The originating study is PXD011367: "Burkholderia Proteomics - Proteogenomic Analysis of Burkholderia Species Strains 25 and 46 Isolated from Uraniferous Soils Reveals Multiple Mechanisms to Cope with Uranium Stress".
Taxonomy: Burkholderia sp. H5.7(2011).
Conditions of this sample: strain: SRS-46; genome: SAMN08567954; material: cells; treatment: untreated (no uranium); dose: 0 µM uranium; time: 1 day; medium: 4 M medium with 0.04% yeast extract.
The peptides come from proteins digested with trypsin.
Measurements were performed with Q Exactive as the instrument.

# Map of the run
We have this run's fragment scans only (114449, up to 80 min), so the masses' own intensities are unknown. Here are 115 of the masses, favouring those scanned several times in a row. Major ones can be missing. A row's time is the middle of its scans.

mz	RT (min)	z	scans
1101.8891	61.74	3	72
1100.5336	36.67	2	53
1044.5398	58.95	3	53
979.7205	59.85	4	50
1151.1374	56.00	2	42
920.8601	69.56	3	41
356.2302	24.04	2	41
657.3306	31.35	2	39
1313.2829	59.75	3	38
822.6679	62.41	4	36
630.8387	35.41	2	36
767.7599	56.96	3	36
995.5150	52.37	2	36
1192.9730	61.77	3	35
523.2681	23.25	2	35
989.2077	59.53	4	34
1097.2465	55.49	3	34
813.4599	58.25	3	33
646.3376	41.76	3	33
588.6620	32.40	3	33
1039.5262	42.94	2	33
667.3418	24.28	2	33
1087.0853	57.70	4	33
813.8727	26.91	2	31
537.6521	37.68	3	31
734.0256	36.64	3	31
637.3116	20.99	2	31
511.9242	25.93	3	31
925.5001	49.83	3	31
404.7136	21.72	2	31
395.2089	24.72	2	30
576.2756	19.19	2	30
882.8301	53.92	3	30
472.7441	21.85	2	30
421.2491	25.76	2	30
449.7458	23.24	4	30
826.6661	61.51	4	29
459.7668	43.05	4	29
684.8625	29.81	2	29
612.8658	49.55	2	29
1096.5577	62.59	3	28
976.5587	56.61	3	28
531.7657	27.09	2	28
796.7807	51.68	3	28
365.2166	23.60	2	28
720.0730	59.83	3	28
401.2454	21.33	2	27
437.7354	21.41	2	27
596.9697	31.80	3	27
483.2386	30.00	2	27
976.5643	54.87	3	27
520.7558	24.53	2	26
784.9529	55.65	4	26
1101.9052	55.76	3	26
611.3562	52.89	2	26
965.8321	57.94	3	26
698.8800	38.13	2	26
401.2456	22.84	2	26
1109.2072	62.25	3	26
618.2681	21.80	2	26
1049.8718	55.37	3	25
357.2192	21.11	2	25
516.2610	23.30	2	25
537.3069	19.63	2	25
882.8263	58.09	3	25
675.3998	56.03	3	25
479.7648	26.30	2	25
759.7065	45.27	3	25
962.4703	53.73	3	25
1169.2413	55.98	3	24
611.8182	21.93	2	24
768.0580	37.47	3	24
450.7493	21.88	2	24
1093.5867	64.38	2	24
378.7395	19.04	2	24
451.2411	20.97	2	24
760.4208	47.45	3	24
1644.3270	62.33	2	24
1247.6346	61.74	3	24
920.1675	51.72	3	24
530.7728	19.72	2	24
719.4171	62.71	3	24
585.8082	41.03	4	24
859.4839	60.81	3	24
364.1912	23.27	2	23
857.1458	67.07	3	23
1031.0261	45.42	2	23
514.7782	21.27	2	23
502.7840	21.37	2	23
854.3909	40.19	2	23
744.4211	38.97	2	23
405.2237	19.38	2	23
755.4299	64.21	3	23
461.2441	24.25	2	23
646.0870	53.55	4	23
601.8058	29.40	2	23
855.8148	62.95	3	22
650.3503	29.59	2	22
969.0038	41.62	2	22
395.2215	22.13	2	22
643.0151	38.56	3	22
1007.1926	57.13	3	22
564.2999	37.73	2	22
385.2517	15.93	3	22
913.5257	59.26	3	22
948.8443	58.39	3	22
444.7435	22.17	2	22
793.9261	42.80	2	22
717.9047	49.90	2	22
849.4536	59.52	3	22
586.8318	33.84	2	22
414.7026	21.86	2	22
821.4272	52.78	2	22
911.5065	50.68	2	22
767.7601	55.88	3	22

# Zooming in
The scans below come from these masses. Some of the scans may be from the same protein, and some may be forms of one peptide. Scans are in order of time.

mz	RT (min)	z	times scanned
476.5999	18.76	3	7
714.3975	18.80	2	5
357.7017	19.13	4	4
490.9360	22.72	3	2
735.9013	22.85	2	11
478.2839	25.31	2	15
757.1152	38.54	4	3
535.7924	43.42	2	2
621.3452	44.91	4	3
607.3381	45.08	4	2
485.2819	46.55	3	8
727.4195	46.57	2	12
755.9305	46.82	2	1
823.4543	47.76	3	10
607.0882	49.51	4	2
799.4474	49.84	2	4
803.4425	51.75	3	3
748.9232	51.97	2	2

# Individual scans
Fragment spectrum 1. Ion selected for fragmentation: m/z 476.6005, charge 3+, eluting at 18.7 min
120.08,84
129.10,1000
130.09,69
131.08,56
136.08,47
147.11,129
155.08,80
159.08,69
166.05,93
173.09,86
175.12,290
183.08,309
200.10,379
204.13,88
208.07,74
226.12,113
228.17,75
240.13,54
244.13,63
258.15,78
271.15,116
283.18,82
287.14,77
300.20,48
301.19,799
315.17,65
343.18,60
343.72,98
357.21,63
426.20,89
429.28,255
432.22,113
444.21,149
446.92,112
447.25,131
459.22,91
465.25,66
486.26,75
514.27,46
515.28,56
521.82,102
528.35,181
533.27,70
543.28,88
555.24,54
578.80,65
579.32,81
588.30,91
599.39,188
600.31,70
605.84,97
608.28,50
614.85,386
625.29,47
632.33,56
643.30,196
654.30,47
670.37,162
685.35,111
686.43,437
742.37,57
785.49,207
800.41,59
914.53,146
Assignments:
  129.10 y1-H2O
  130.09 y1-NH3
  131.08 SA-CO internal
  147.11 y1
  155.08 PG internal
  159.08 SA internal
  183.08 b2-NH3
  200.10 b2
  204.13 y2
  228.17 VK internal
  240.13 KE-H2O internal
  244.13 DK internal
  258.15 KE internal
  283.18 y3-H2O
  300.20 y6 2+
  301.19 y3
  315.17 ADK internal
  343.72 y7 2+
  357.21 KEV internal
  429.28 y4
  444.21 ADKE internal
  514.27 b5
  521.82 y10 2+
  528.35 y5
  599.39 y6
  605.84 y12-H2O 2+
  614.85 y12 2+
  625.29 b6-H2O
  632.33 b13-H2O 2+
  643.30 b6
  670.37 y13-NH3 2+
  686.43 y7
  742.37 b7
  785.49 y8
  914.53 y9
Suggested sequence: AQADKEVSAVKPGK, near certain, 99%
From: a variant or close relative of DUF2059 domain-containing protein (C5615_20735, A0A105WKY5, Burkholderia cepacia)

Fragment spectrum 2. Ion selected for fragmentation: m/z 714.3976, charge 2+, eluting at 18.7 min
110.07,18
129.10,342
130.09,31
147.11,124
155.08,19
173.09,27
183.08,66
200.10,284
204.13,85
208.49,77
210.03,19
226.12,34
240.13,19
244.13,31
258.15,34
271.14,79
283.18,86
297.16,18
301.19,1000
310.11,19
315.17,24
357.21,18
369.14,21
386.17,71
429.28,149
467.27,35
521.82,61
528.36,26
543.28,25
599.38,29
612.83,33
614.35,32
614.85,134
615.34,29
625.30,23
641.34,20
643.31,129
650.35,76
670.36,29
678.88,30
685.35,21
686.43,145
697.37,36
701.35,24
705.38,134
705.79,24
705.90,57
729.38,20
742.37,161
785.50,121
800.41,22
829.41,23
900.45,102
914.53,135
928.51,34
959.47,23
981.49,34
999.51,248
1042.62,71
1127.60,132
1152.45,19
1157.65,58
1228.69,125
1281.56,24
Same neutral mass as scan 1, in a different charge state and at about the same time. The peaks in common include scan 1's y4, y5, y6, y7, y8, y9, y10 2+ and y12 2+.
Assignments:
  129.10 y1-H2O
  130.09 y1-NH3
  147.11 y1
  155.08 PG internal
  183.08 b2-NH3
  200.10 b2
  204.13 y2
  240.13 KE-H2O internal
  244.13 DK internal
  258.15 KE internal
  271.14 b3
  283.18 y3-H2O
  301.19 y3
  315.17 ADK internal
  357.21 KEV internal
  369.14 b4-NH3
  386.17 b4
  429.28 y4
  521.82 y10 2+
  528.36 y5
  599.38 y6
  612.83 b12 2+
  614.85 y12 2+
  625.30 b6-H2O
  641.34 b13 2+
  643.31 b6
  670.36 y13-NH3 2+
  678.88 y13 2+
  686.43 y7
  705.38 p-H2O 2+
  742.37 b7
  785.50 y8
  829.41 b8
  900.45 b9
  914.53 y9
  981.49 b10-H2O
  999.51 b10
  1042.62 y10
  1127.60 b11
  1157.65 y11
  1228.69 y12
Suggested sequence: AQADKEVSAVKPGK, near certain, 99%
From: a variant or close relative of DUF2059 domain-containing protein (C5615_20735, A0A105WKY5, Burkholderia cepacia)

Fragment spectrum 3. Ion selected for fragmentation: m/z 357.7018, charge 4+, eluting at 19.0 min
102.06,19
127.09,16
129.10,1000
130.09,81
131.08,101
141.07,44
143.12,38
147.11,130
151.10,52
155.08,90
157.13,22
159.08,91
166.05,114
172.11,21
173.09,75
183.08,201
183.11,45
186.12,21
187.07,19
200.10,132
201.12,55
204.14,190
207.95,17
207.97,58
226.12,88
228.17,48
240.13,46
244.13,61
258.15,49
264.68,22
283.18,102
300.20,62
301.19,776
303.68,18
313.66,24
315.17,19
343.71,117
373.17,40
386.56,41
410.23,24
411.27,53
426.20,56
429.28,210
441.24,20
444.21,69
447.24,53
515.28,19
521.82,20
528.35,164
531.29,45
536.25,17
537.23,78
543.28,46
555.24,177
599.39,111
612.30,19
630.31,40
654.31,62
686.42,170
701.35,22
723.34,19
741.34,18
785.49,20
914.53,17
The same neutral mass as scan 1, at another charge and at about the same time. Shared peaks include that scan's y5, y6, y6 2+, y7, y7 2+, y8, y9 and y10 2+.
Assignments:
  102.06 imm E
  127.09 PG-CO internal
  129.10 y1-H2O
  130.09 y1-NH3
  131.08 SA-CO internal
  141.07 SA-H2O internal
  147.11 y1
  151.10 y3 2+
  155.08 PG internal
  159.08 SA internal
  172.11 a2
  183.08 b2-NH3
  186.12 y2-H2O
  187.07 AD internal
  200.10 b2
  204.14 y2
  228.17 VK internal
  240.13 KE-H2O internal
  244.13 DK internal
  258.15 KE internal
  264.68 y5 2+
  283.18 y3-H2O
  300.20 y6 2+
  301.19 y3
  315.17 ADK internal
  343.71 y7 2+
  373.17 DKE internal
  386.56 y11 3+
  410.23 y12 3+
  411.27 y4-H2O
  429.28 y4
  521.82 y10 2+
  528.35 y5
  599.39 y6
  686.42 y7
  785.49 y8
  914.53 y9
Suggested sequence: AQADKEVSAVKPGK, near certain, 99%
From: a variant or close relative of DUF2059 domain-containing protein (C5615_20735, A0A105WKY5, Burkholderia cepacia)

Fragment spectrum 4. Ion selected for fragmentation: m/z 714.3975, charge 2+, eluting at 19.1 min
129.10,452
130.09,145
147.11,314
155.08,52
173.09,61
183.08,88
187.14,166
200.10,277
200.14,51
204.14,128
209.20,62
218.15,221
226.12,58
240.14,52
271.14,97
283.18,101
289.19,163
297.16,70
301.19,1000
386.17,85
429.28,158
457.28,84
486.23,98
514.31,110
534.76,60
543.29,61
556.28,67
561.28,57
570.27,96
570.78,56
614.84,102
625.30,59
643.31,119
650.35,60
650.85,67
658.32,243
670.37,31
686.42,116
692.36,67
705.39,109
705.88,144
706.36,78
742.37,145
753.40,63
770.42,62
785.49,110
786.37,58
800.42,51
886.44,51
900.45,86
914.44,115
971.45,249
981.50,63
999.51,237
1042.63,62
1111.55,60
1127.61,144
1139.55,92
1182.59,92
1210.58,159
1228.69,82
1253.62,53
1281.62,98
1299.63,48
The same precursor as scan 2 and at about the same time. Shared peaks include scan 2's y2, y3, y4, y7, y8, y10, y12 and y12 2+.
Assignments:
  129.10 y1-H2O
  130.09 y1-NH3
  147.11 y1
  155.08 PG internal
  183.08 b2-NH3
  200.10 b2
  204.14 y2
  271.14 b3
  283.18 y3-H2O
  301.19 y3
  386.17 b4
  429.28 y4
  614.84 y12 2+
  643.31 b6
  670.37 y13-NH3 2+
  686.42 y7
  705.39 p-H2O 2+
  705.88 p-NH3 2+
  742.37 b7
  785.49 y8
  900.45 b9
  981.50 b10-H2O
  999.51 b10
  1042.63 y10
  1127.61 b11
  1228.69 y12
Suggested sequence: AQADKEVSAVKPGK, near certain, 99%
From: a variant or close relative of DUF2059 domain-containing protein (C5615_20735, A0A105WKY5, Burkholderia cepacia)
Looks chimeric with: TIGRDDQQGPAAAK, 2+, precursor 714.37. Ions: y2 218.15, y3 289.19, y5 457.28, b5 543.29, b6 658.32, y8 770.42, b9 971.45, b11 1139.55, b12 1210.58, b13 1281.62

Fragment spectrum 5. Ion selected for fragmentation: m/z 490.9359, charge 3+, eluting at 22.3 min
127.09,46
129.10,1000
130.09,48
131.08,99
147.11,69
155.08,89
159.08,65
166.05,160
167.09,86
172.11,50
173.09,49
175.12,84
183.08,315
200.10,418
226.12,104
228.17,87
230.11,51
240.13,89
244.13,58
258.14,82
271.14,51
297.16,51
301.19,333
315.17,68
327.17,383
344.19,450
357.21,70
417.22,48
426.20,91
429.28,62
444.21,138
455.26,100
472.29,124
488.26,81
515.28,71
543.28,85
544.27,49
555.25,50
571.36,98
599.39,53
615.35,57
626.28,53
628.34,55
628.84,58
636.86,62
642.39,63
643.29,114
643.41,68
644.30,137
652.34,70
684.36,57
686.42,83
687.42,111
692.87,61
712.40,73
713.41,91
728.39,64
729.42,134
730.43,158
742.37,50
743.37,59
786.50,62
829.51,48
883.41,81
Against scan 2, this peptide measures about 43.01 Da heavier. Recurring here: that scan's b2, b3, b7, y1 and y3. Shifted by that mass: that scan's y4 to 472.29, y5 to 571.36, y6 to 642.39, y7 to 729.42.
Assignments:
  129.10 y1-H2O
  130.09 y1-NH3
  147.11 y1
  172.11 a2
  183.08 b2-NH3
  200.10 b2
  240.13 VSA-H2O internal
  258.14 VSA internal
  271.14 b3
  301.19 y3
  315.17 ADK internal
  357.21 KEV internal
  444.21 ADKE internal
  455.26 y4-NH3
  472.29 y4
  571.36 y5
  626.28 b6-NH3
  642.39 y6
  712.40 y7-NH3
  729.42 y7
  742.37 b7
  883.41 b9-NH3
Suggested sequence: AQADKEVSAVK[+43.0058]PGK, likely, 80%
From: a variant or close relative of DUF2059 domain-containing protein (C5615_20735, A0A105WKY5, Burkholderia cepacia), if the peptide is right

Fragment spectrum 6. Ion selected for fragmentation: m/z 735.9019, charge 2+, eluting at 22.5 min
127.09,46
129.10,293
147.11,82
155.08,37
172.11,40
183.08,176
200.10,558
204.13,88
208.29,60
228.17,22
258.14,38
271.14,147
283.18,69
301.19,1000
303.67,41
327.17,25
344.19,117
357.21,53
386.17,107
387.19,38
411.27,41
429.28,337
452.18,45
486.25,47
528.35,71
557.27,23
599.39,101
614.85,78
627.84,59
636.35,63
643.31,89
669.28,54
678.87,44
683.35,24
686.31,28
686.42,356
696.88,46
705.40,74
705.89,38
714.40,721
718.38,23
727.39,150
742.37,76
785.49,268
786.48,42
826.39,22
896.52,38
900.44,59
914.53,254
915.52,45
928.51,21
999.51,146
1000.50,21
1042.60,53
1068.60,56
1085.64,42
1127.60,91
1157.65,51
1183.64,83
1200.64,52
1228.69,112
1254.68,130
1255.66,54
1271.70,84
Against scan 2, this peptide measures about 43.01 Da heavier. The peaks in common include scan 2's y2, y3, y4, y5, y6, y7, y8 and y9. Moved by the same mass, divided by the ion's charge: scan 2's b6 to 686.31, y10 to 1085.64, y12 to 1271.70, y12 2+ to 636.35.
Assignments:
  127.09 PG-CO internal
  129.10 y1-H2O
  147.11 y1
  155.08 PG internal
  172.11 a2
  183.08 b2-NH3
  200.10 b2
  204.13 y2
  228.17 VK internal
  258.14 VSA internal
  271.14 b3
  283.18 y3-H2O
  301.19 y3
  357.21 VSAV internal
  386.17 b4
  387.19 EVSA internal
  411.27 y4-H2O
  429.28 y4
  528.35 y5
  557.27 b5
  599.39 y6
  627.84 y12-NH3 2+
  636.35 y12 2+
  669.28 b6-NH3
  686.31 b6
  686.42 y7
  727.39 p-NH3 2+
  785.49 y8
  896.52 y9-H2O
  914.53 y9
  1068.60 y10-NH3
  1085.64 y10
  1183.64 y11-NH3
  1254.68 y12-NH3
  1271.70 y12
Suggested sequence: AQADK[+43.0058]EVSAVKPGK, very likely, 90%
From: a variant or close relative of DUF2059 domain-containing protein (C5615_20735, A0A105WKY5, Burkholderia cepacia)

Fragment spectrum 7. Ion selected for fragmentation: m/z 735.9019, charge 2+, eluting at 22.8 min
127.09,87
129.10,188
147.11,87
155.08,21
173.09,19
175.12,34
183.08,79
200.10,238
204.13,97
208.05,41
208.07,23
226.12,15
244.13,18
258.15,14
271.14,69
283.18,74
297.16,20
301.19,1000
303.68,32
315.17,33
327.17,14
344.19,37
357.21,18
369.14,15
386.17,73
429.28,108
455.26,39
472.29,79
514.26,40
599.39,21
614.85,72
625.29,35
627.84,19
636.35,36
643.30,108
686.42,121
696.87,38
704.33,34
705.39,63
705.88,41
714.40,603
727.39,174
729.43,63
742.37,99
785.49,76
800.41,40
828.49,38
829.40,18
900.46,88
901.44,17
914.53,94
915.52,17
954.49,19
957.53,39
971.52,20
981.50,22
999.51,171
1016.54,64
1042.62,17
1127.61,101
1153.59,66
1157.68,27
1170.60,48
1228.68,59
The same precursor as scan 6 and at about the same time. A modification may sit on another residue here, which would move the fragments between the two sites. Recurring here: that scan's b2, b3, b4, y1, y2, y3 and y12 2+.
Assignments:
  127.09 PG-CO internal
  129.10 y1-H2O
  147.11 y1
  155.08 PG internal
  183.08 b2-NH3
  200.10 b2
  204.13 y2
  244.13 DK internal
  258.15 KE internal
  271.14 b3
  283.18 y3-H2O
  301.19 y3
  315.17 ADK internal
  357.21 KEV internal
  369.14 b4-NH3
  386.17 b4
  455.26 y4-NH3
  472.29 y4
  514.26 b5
  625.29 b6-H2O
  627.84 y12-NH3 2+
  636.35 y12 2+
  643.30 b6
  727.39 p-NH3 2+
  729.43 y7
  742.37 b7
  828.49 y8
  829.40 b8
  900.46 b9
  957.53 y9
  971.52 a10
  981.50 b10-H2O
  999.51 b10
  1153.59 b11-NH3
  1170.60 b11
Suggested sequence: AQADKEVSAVK[+43.0058]PGK, very likely, 90%
From: a variant or close relative of DUF2059 domain-containing protein (C5615_20735, A0A105WKY5, Burkholderia cepacia)

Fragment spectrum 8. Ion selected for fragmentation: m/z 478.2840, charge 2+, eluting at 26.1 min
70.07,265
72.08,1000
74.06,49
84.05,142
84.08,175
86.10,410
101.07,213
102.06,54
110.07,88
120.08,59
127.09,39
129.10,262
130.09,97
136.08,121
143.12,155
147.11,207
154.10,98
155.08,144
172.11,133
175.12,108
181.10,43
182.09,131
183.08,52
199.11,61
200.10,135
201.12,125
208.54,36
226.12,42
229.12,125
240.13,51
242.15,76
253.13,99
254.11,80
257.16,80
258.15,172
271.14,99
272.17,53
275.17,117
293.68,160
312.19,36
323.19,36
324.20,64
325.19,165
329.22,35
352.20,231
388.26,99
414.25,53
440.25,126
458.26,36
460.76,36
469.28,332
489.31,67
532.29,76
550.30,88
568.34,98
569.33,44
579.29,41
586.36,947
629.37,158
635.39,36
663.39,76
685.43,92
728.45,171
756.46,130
Assignments:
  70.07 imm P
  72.08 imm V
  74.06 imm T
  84.05 imm Q-NH3
  84.08 imm K-NH3
  86.10 imm L/I
  101.07 a1
  129.10 y1-H2O
  130.09 y1-NH3
  147.11 y1
  172.11 a2
  181.10 PT-H2O internal
  182.09 b2-H2O
  183.08 b2-NH3
  199.11 PT internal
  200.10 b2
  242.15 LQ internal
  253.13 b3-H2O
  254.11 b3-NH3
  257.16 y2-H2O
  258.15 y2-NH3
  271.14 b3
  275.17 y2
  293.68 y5 2+
  312.19 PTL internal
  352.20 b4-H2O
  388.26 y3
  440.25 PTLQ internal
  469.28 p-H2O 2+
  489.31 y4
  550.30 b6-H2O
  568.34 y5-H2O
  569.33 y5-NH3
  586.36 y5
  663.39 b7-H2O
  685.43 y6
  756.46 y7
Suggested sequence: QAAVPTLQK, near certain, 99%
From: DUF2059 domain-containing protein (C5615_20735, A0A105WKY5, Burkholderia cepacia)

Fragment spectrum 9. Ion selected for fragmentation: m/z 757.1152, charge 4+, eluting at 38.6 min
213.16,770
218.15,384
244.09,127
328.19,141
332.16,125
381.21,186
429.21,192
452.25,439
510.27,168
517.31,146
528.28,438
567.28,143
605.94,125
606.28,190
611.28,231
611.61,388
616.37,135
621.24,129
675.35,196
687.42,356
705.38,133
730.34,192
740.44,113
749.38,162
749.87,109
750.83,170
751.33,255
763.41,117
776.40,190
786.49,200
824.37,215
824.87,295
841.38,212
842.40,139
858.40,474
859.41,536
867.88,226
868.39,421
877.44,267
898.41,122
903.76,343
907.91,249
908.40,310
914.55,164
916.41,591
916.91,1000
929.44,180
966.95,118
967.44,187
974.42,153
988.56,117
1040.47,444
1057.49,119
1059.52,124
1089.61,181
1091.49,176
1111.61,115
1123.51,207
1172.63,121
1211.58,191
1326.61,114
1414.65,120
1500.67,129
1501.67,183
Assignments:
  213.16 b2
  218.15 y2
  244.09 DGA internal
  328.19 b3
  381.21 y3
  452.25 y4
  567.28 y5
  730.34 y6
  740.44 b8
  841.38 y7-NH3
  858.40 y7
  859.41 y7 isotope
  929.44 y8
  1040.47 y9-NH3
  1057.49 y9
Suggested sequence: LVDGAGKVFSTQAFNNDAMQAQYDAYAK via the M+2 peak, very likely, 90%

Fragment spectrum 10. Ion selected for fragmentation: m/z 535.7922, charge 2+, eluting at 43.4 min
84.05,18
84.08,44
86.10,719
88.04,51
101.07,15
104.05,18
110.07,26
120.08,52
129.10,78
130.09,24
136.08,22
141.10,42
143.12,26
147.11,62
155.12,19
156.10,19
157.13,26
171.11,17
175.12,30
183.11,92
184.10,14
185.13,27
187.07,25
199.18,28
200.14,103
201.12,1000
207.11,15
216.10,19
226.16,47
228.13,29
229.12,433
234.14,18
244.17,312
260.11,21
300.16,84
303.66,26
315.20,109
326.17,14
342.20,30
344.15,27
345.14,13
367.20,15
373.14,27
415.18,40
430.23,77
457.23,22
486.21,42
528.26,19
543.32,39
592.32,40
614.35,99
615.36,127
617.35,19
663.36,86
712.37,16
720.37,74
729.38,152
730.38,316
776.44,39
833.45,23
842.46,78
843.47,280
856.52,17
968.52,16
Assignments:
  84.08 imm K-NH3
  86.10 imm L/I
  88.04 a1
  129.10 y1-H2O
  130.09 y1-NH3
  147.11 y1
  157.13 AI-CO internal
  185.13 AI internal
  187.07 DA internal
  201.12 a2
  226.16 y2-H2O
  229.12 b2
  244.17 y2
  300.16 LDA internal
  315.20 y3
  342.20 b3
  415.18 DAID internal
  430.23 y4
  457.23 b4
  528.26 b5
  543.32 y5
  614.35 y6
  729.38 y7
  842.46 y8
Suggested sequence: DLLDAIDAPK, near certain, 99%
From: DUF2059 domain-containing protein (C5615_20735, A0A105WKY5, Burkholderia cepacia)

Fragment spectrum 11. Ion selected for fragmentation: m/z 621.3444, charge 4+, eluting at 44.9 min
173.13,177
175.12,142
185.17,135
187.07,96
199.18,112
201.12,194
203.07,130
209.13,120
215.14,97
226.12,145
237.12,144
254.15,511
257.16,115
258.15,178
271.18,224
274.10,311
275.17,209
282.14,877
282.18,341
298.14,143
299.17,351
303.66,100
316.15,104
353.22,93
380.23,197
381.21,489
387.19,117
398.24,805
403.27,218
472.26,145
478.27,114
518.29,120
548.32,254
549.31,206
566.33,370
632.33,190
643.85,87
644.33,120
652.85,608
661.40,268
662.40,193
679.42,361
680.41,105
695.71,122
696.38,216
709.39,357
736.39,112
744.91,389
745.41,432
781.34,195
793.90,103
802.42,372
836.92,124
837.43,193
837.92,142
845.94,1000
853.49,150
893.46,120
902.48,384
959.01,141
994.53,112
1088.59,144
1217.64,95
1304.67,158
Assignments:
  173.13 LS-CO internal
  187.07 DA internal
  201.12 LS internal
  203.07 SD internal
  215.14 TL internal
  257.16 y2-H2O
  258.15 y2-NH3
  271.18 a2
  274.10 SDA internal
  275.17 y2
  282.14 b2-NH3
  282.18 PAI internal
  298.14 LSD-H2O internal
  299.17 b2
  316.15 LSD internal
  380.23 b3-H2O
  381.21 b3-NH3
  387.19 LSDA internal
  398.24 b3
  403.27 y3
  478.27 b4-NH3
  518.29 y4
  548.32 b5-H2O
  549.31 b5-NH3
  566.33 b5
  632.33 y5
  643.85 y11-H2O 2+
  644.33 y11-NH3 2+
  652.85 y11 2+
  661.40 b6-H2O
  662.40 b6-NH3
  679.42 b6
  695.71 y19 3+
  709.39 y12 2+
  736.39 y13-NH3 2+
  744.91 y13 2+
  745.41 y6
  793.90 y14-NH3 2+
  802.42 y14 2+
  836.92 y15-H2O 2+
  837.43 y15-NH3 2+
  845.94 y15 2+
  893.46 y16-H2O 2+
  902.48 y16 2+
  959.01 y17 2+
  994.53 y18 2+
  1088.59 y9
  1217.64 y10
  1304.67 y11
Suggested sequence: [+57.0215]-QLVPAILSDALSENKTLNDKQK, long shot, 35%
From: DUF2059 domain-containing protein (C5615_20735, A0A105WKY5, Burkholderia cepacia), if the peptide is right

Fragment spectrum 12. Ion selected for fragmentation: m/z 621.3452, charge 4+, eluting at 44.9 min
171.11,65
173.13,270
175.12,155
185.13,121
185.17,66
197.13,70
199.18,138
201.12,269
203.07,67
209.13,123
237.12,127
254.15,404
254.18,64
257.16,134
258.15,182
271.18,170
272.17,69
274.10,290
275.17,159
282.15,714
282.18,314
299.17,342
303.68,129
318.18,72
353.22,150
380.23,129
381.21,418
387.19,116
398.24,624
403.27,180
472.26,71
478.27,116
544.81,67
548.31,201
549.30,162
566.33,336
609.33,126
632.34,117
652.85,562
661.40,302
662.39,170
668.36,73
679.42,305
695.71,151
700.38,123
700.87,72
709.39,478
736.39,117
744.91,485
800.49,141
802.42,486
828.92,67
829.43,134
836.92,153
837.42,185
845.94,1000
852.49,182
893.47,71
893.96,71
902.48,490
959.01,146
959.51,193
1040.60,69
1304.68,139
Assignments: none
Suggested sequence: not identified

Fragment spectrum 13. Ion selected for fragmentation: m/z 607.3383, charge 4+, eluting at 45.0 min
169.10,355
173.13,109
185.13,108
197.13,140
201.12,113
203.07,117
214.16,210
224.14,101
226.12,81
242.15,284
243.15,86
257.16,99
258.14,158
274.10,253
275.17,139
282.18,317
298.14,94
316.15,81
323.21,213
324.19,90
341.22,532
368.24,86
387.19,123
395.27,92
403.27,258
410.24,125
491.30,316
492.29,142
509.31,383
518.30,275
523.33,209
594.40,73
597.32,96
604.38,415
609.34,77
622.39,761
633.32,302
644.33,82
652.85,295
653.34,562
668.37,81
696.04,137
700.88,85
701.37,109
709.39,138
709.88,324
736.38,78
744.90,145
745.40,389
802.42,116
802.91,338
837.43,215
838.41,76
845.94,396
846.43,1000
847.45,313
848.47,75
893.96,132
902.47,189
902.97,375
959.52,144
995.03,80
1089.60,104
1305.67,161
Assignments:
  169.10 PA internal
  173.13 LS-CO internal
  185.13 AI internal
  197.13 VP internal
  201.12 LS internal
  203.07 SD internal
  214.16 a2
  224.14 b2-H2O
  242.15 b2
  243.15 NK internal
  257.16 y2-H2O
  258.14 y2-NH3
  274.10 SDA internal
  275.17 y2
  282.18 PAI internal
  298.14 LSD-H2O internal
  316.15 LSD internal
  323.21 b3-H2O
  324.19 b3-NH3
  341.22 b3
  387.19 LSDA internal
  395.27 PAIL internal
  403.27 y3
  491.30 b5-H2O
  492.29 b5-NH3
  509.31 b5
  518.30 y4
  594.40 a6
  597.32 PAILSD internal
  604.38 b6-H2O
  622.39 b6
  633.32 y5
  644.33 y11-H2O 2+
  653.34 y11 2+
  696.04 y19 3+
  700.88 y12-H2O 2+
  701.37 y12-NH3 2+
  709.88 y12 2+
  745.40 y13 2+
  802.91 y14 2+
  837.43 y15-H2O 2+
  846.43 y15 2+
  847.45 y7
  893.96 y16-H2O 2+
  902.97 y16 2+
  959.52 y17 2+
  995.03 y18 2+
  1089.60 y9
  1305.67 y11
Suggested sequence: QLVPAILSDALSENKTLN[+0.9840]DKQK, near certain, 99%
From: DUF2059 domain-containing protein (C5615_20735, A0A105WKY5, Burkholderia cepacia)

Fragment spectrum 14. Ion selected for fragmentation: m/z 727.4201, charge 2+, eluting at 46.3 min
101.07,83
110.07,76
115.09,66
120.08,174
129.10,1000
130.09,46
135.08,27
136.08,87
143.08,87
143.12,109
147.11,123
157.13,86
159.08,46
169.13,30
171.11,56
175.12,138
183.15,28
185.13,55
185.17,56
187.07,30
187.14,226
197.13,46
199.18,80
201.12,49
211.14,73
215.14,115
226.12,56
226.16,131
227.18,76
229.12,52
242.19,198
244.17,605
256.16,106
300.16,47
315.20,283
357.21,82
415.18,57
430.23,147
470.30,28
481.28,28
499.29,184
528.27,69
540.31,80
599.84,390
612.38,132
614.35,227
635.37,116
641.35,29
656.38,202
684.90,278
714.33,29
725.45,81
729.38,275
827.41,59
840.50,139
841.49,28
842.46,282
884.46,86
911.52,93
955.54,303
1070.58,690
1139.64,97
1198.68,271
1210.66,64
Against scan 10, this peptide measures about 383.26 Da heavier. Shared peaks include scan 10's y1, y2, y3, y4, y6, y7 and y8. Shifted by that mass: that scan's b2 to 612.38 (b6 here), b3 to 725.45 (b7 here), b4 to 840.50 (b8 here), b5 to 911.52 (b9 here).
Assignments:
  115.09 a2
  129.10 y1-H2O
  130.09 y1-NH3
  143.08 b2
  147.11 y1
  157.13 AI-CO internal
  159.08 DA-CO internal
  185.13 AI internal
  187.07 DA internal
  199.18 LL-CO internal
  201.12 DL-CO internal
  226.16 y2-H2O
  227.18 LL internal
  229.12 DL internal
  242.19 IK internal
  244.17 y2
  256.16 b3
  300.16 LDA internal
  315.20 y3
  357.21 IKD internal
  415.18 DAID internal
  430.23 y4
  470.30 IKDL internal
  481.28 b5-H2O
  499.29 b5
  599.84 y11 2+
  612.38 b6
  614.35 y6
  656.38 y12 2+
  725.45 b7
  729.38 y7
  840.50 b8
  842.46 y8
  911.52 b9
  955.54 y9
  1070.58 y10
  1139.64 b11
  1198.68 y11
  1210.66 b12
Suggested sequence: AAIKDLLDAIDAPK, near certain, 99%
From: DUF2059 domain-containing protein (C5615_20735, A0A105WKY5, Burkholderia cepacia)

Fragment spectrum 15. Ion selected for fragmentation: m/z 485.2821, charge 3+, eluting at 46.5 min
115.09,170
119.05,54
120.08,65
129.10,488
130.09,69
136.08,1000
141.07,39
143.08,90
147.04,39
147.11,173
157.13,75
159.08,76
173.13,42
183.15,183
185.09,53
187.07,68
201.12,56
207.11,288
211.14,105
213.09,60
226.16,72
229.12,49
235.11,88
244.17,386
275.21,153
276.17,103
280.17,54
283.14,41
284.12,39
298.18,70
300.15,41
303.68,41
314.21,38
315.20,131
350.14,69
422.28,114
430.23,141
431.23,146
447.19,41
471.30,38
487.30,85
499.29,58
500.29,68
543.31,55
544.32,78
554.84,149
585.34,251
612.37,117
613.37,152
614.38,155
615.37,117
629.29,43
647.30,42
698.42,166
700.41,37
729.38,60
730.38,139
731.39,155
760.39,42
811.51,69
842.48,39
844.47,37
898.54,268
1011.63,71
Same neutral mass as scan 14, in a different charge state and at about the same time. Shared peaks include scan 14's b2, b5, b6, y1, y2, y3, y4 and y7.
Assignments:
  115.09 a2
  129.10 y1-H2O
  130.09 y1-NH3
  143.08 b2
  147.11 y1
  226.16 y2-H2O
  244.17 y2
  284.12 DAP internal
  298.18 y3-NH3
  300.15 LDA internal
  315.20 y3
  430.23 y4
  499.29 b5
  543.31 y5
  612.37 b6
  729.38 y7
Suggested sequence: AAIKDLLDAIDAPK, near certain, 99%
From: DUF2059 domain-containing protein (C5615_20735, A0A105WKY5, Burkholderia cepacia)

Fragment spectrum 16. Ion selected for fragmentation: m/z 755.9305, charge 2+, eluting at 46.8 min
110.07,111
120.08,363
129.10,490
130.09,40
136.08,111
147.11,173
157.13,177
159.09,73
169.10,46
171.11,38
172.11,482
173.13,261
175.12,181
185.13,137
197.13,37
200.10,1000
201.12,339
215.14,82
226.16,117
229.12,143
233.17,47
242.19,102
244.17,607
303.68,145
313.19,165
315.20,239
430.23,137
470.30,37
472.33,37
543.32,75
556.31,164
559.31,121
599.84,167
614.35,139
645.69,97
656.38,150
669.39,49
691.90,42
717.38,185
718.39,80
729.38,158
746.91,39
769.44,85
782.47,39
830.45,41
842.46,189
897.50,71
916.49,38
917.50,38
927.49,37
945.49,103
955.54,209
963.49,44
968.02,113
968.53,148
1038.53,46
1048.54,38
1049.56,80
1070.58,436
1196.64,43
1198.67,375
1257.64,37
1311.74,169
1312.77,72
Compared with scan 14, the neutral mass is about 57.02 Da heavier. Recurring here: scan 14's y6, y7, y8, y9, y10, y11, y11 2+ and y12 2+. Moved by the same mass: scan 14's b2 to 200.10, b3 to 313.19, b5 to 556.31, b6 to 669.39, b7 to 782.47.
Assignments:
  129.10 y1-H2O
  130.09 y1-NH3
  147.11 y1
  157.13 AI-CO internal
  169.10 AP internal
  172.11 a2
  185.13 AI internal
  200.10 b2
  201.12 DL-CO internal
  226.16 y2-H2O
  229.12 DL internal
  242.19 IK internal
  244.17 y2
  313.19 b3
  315.20 y3
  430.23 y4
  470.30 IKDL internal
  543.32 y5
  556.31 b5
  599.84 y11 2+
  614.35 y6
  656.38 y12 2+
  669.39 b6
  691.90 y13 2+
  729.38 y7
  746.91 p-H2O 2+
  782.47 b7
  842.46 y8
  897.50 b8
  955.54 y9
  968.53 b9
  1070.58 y10
  1196.64 b11
  1198.67 y11
  1311.74 y12
Suggested sequence: [+57.0215]-AAIKDLLDAIDAPK, very likely, 85%
From: DUF2059 domain-containing protein (C5615_20735, A0A105WKY5, Burkholderia cepacia)

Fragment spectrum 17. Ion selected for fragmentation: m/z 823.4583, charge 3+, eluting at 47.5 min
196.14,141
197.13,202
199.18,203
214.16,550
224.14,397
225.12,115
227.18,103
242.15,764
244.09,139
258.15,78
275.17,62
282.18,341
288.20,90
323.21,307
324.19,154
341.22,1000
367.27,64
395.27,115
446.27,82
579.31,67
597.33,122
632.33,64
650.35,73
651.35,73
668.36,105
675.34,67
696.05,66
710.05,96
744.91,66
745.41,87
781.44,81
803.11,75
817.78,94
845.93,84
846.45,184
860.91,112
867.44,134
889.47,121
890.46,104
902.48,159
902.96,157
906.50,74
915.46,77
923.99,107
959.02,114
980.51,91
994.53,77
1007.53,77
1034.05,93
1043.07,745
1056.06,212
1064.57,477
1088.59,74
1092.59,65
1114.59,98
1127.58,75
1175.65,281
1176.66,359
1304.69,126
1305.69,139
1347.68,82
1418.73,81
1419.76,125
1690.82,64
Assignments:
  197.13 VP internal
  199.18 IL-CO internal
  214.16 a2
  224.14 b2-H2O
  225.12 b2-NH3
  227.18 IL internal
  242.15 b2
  244.09 EN internal
  258.15 y2-NH3
  275.17 y2
  282.18 PAI internal
  323.21 b3-H2O
  324.19 b3-NH3
  341.22 b3
  395.27 PAIL internal
  446.27 y3
  597.33 PAILSD internal
  675.34 y5
  710.05 y19 3+
  781.44 b15-H2O 2+
  817.78 p-NH3 3+
  867.44 y15 2+
  889.47 y7
  915.46 y16-NH3 2+
  923.99 y16 2+
  980.51 y17 2+
  1007.53 y18-NH3 2+
  1056.06 y19-NH3 2+
  1064.57 y19 2+
  1088.59 b20-H2O 2+
  1114.59 y9-NH3
  1347.68 y11
Suggested sequence: QLVPAILSDALSENKTLNDK[+43.0058]QK, long shot, 35%
From: DUF2059 domain-containing protein (C5615_20735, A0A105WKY5, Burkholderia cepacia), if the peptide is right

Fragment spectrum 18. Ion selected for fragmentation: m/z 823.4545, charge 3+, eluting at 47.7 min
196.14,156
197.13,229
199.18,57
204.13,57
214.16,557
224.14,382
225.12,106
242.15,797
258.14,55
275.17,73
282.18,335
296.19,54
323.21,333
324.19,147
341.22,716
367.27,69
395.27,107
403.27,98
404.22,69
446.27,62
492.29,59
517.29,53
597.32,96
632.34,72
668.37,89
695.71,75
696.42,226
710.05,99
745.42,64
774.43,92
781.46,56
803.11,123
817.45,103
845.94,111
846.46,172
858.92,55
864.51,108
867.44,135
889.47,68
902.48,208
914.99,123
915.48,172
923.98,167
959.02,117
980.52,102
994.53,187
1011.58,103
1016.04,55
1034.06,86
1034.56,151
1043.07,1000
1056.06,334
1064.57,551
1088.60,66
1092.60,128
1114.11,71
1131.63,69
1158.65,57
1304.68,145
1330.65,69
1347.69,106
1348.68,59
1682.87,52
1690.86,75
Assignments: none
Suggested sequence: unidentified

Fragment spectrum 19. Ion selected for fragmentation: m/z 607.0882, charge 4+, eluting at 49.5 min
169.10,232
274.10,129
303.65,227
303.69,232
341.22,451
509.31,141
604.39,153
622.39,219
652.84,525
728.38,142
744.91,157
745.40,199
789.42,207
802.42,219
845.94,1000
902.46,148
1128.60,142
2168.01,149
Relative to scan 13, this peptide measures about 1.00 Da lighter. The peaks in common include that scan's b3, b5 and b6. Shifted by that mass, divided by the ion's charge: that scan's y11 2+ to 652.84, y13 2+ to 744.91, y14 2+ to 802.42, y15 2+ to 845.94.
Assignments:
  169.10 PA internal
  274.10 SDA internal
  341.22 b3
  509.31 b5
  604.39 b6-H2O
  622.39 b6
  652.84 y11 2+
  744.91 y13 2+
  802.42 y14 2+
  845.94 y15 2+
Suggested sequence: QLVPAILSDALSENKTLNDKQK, very likely, 90%
From: DUF2059 domain-containing protein (C5615_20735, A0A105WKY5, Burkholderia cepacia)

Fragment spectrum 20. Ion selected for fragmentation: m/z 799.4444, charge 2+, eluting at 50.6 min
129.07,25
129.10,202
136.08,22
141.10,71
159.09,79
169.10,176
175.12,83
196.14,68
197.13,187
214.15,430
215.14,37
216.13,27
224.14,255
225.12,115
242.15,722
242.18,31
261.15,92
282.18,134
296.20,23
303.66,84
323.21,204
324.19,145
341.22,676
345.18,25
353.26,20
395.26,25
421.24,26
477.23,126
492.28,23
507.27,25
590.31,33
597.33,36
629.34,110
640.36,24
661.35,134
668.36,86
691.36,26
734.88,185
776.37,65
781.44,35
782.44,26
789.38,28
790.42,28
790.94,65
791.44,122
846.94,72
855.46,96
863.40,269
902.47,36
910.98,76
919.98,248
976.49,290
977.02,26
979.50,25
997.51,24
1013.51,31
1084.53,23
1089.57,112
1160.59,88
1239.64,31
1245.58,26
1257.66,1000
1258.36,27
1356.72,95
Relative to scan 13, this peptide measures about 828.45 Da lighter. Recurring here: that scan's b2 and b3. Shifted by that mass: scan 13's y11 to 477.23 (y4 here).
Assignments:
  129.10 y1-H2O
  141.10 PA-CO internal
  169.10 PA internal
  197.13 VP internal
  214.15 a2
  224.14 b2-H2O
  225.12 b2-NH3
  242.15 b2
  261.15 y2
  282.18 PAI internal
  323.21 b3-H2O
  324.19 b3-NH3
  341.22 b3
  395.26 PAIL internal
  421.24 b4-NH3
  477.23 y4
  492.28 b5-NH3
  590.31 y5
  629.34 y12 2+
  661.35 y6
  776.37 y7
  863.40 y8
  976.49 y9
  1089.57 y10
  1257.66 y12
  1356.72 y13
Suggested sequence: QLVPAILSDALSENK, near certain, 99%
From: DUF2059 domain-containing protein (C5615_20735, A0A105WKY5, Burkholderia cepacia)

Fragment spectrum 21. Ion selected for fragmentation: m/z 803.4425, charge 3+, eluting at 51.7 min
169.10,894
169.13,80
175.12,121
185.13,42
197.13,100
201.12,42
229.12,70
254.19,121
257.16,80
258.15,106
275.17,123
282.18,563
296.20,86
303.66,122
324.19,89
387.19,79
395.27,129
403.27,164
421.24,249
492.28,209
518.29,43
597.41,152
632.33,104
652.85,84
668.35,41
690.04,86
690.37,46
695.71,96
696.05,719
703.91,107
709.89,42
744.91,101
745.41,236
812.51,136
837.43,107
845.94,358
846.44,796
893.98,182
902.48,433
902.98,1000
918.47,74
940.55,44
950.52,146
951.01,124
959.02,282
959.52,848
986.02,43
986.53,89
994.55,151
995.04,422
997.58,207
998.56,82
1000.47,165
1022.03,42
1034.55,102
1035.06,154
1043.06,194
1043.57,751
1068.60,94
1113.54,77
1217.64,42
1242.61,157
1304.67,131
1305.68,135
Compared with scan 19, this peptide measures about 17.02 Da lighter. Shared peaks include that scan's y11 2+, y13 2+ and y15 2+. Shifted by that mass: scan 19's b3 to 324.19, b5 to 492.28.
Assignments:
  197.13 a2
  257.16 y2-H2O
  258.15 y2-NH3
  275.17 y2
  282.18 PAI internal
  296.20 a3
  324.19 b3
  387.19 LSDA internal
  395.27 PAIL internal
  403.27 y3
  421.24 b4
  492.28 b5
  518.29 y4
  632.33 y5
  652.85 y11 2+
  695.71 y19 3+
  744.91 y13 2+
  745.41 y6
  837.43 y15-NH3 2+
  845.94 y15 2+
  893.98 y16-NH3 2+
  902.48 y16 2+
  950.52 y17-NH3 2+
  959.02 y17 2+
  986.02 y18-NH3 2+
  986.53 y18-NH3 2+ isotope
  994.55 y18 2+
  1034.55 y19-NH3 2+
  1035.06 y19-NH3 2+ isotope
  1043.06 y19 2+
  1217.64 y10
  1304.67 y11
  1305.68 y11 isotope
Suggested sequence: [-17.0265]-QLVPAILSDALSENKTLNDKQK, near certain, 99%
From: DUF2059 domain-containing protein (C5615_20735, A0A105WKY5, Burkholderia cepacia)

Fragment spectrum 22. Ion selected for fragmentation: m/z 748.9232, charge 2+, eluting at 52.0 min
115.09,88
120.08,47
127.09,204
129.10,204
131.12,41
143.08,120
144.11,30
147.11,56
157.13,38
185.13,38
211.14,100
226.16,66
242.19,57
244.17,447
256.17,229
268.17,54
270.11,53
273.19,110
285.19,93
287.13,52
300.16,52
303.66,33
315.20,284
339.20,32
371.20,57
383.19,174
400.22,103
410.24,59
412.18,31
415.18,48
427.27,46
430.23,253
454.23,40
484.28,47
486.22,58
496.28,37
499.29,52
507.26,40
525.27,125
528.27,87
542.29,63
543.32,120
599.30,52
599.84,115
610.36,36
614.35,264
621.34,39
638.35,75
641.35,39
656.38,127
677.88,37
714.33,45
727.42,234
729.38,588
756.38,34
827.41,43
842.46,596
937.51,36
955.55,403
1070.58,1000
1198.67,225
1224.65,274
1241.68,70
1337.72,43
Against scan 16, the neutral mass is about 14.01 Da lighter. Shared peaks include that scan's y3, y4, y5, y6, y7, y8, y9 and y10. Shifted by that mass: scan 16's b5 to 542.29.
Assignments:
  115.09 a2
  129.10 y1-H2O
  143.08 b2
  147.11 y1
  157.13 AI-CO internal
  185.13 AI internal
  226.16 y2-H2O
  244.17 y2
  256.17 b3
  285.19 IK[+43.0058] internal
  287.13 K[+43.0058]D internal
  300.16 LDA internal
  315.20 y3
  371.20 AIDA internal
  400.22 IK[+43.0058]D internal
  410.24 b4-NH3
  415.18 DAID internal
  427.27 b4
  430.23 y4
  525.27 b5-NH3
  542.29 b5
  543.32 y5
  614.35 y6
  621.34 y11 2+
  638.35 b6-NH3
  677.88 y12 2+
  729.38 y7
  842.46 y8
  937.51 b9-NH3
  955.55 y9
  1070.58 y10
  1224.65 y11-NH3
  1241.68 y11
  1337.72 y12-NH3
Suggested sequence: AAIK[+43.0058]DLLDAIDAPK, very likely, 90%
From: DUF2059 domain-containing protein (C5615_20735, A0A105WKY5, Burkholderia cepacia)

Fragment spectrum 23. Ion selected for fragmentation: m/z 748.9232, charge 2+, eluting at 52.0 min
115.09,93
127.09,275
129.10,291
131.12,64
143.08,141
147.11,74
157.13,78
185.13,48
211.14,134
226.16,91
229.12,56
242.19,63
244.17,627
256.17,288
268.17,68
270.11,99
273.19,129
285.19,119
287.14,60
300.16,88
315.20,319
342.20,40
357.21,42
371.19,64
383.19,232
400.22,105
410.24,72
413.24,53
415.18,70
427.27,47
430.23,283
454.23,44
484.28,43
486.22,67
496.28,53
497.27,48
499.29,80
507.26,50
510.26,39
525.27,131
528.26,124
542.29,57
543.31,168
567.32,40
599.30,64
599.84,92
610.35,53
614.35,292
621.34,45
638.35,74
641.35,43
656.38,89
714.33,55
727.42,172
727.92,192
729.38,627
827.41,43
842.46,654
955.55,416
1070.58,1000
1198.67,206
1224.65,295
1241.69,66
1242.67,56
The same precursor as scan 22 and at about the same time. Shared peaks include that scan's y5, y6, y7, y8, y9, y10, y11 and y11 2+.
Assignments:
  115.09 a2
  129.10 y1-H2O
  143.08 b2
  147.11 y1
  157.13 AI-CO internal
  185.13 AI internal
  226.16 y2-H2O
  229.12 DL internal
  244.17 y2
  256.17 b3
  285.19 IK[+43.0058] internal
  287.14 K[+43.0058]D internal
  300.16 LDA internal
  315.20 y3
  342.20 DLL internal
  371.19 AIDA internal
  400.22 IK[+43.0058]D internal
  410.24 b4-NH3
  413.24 LLDA internal
  415.18 DAID internal
  427.27 b4
  430.23 y4
  525.27 b5-NH3
  542.29 b5
  543.31 y5
  614.35 y6
  621.34 y11 2+
  638.35 b6-NH3
  729.38 y7
  842.46 y8
  955.55 y9
  1070.58 y10
  1224.65 y11-NH3
  1241.69 y11
Suggested sequence: AAIK[+43.0058]DLLDAIDAPK, very likely, 90%
From: DUF2059 domain-containing protein (C5615_20735, A0A105WKY5, Burkholderia cepacia)

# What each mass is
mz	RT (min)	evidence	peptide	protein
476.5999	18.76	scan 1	AQADKEVSAVKPGK	a variant or close relative of DUF2059 domain-containing protein (A0A105WKY5)
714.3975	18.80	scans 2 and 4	AQADKEVSAVKPGK	a variant or close relative of DUF2059 domain-containing protein (A0A105WKY5)
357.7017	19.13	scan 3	AQADKEVSAVKPGK	a variant or close relative of DUF2059 domain-containing protein (A0A105WKY5)
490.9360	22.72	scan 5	AQADKEVSAVK[+43.0058]PGK (uncertain)	a variant or close relative of DUF2059 domain-containing protein (A0A105WKY5), if the peptide is right
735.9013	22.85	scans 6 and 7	AQADK[+43.0058]EVSAVKPGK	a variant or close relative of DUF2059 domain-containing protein (A0A105WKY5)
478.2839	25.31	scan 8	QAAVPTLQK	DUF2059 domain-containing protein (A0A105WKY5)
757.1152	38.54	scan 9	LVDGAGKVFSTQAFNNDAMQAQYDAYAK via the M+2 peak	-
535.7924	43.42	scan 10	DLLDAIDAPK	DUF2059 domain-containing protein (A0A105WKY5)
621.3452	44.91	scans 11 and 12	[+57.0215]-QLVPAILSDALSENKTLNDKQK (only a guess)	DUF2059 domain-containing protein (A0A105WKY5), if the peptide is right
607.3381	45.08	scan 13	QLVPAILSDALSENKTLN[+0.9840]DKQK	DUF2059 domain-containing protein (A0A105WKY5)
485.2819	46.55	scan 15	AAIKDLLDAIDAPK	DUF2059 domain-containing protein (A0A105WKY5)
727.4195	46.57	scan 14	AAIKDLLDAIDAPK	DUF2059 domain-containing protein (A0A105WKY5)
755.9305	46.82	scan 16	[+57.0215]-AAIKDLLDAIDAPK	DUF2059 domain-containing protein (A0A105WKY5)
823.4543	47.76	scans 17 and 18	QLVPAILSDALSENKTLNDK[+43.0058]QK (only a guess)	DUF2059 domain-containing protein (A0A105WKY5), if the peptide is right
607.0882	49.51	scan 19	QLVPAILSDALSENKTLNDKQK	DUF2059 domain-containing protein (A0A105WKY5)
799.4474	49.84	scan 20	QLVPAILSDALSENK	DUF2059 domain-containing protein (A0A105WKY5)
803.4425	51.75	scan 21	[-17.0265]-QLVPAILSDALSENKTLNDKQK	DUF2059 domain-containing protein (A0A105WKY5)
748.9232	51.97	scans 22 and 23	AAIK[+43.0058]DLLDAIDAPK	DUF2059 domain-containing protein (A0A105WKY5)

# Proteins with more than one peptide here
- Scans 1, 2, 3, 4, 6, 7, 8, 10, 13, 14, 15, 16, 19, 20, 21, 22 and 23: 6 peptides of DUF2059 domain-containing protein (C5615_20735, A0A105WKY5, Burkholderia cepacia) or of its close relatives. Scans 5, 11 and 17 may belong here too.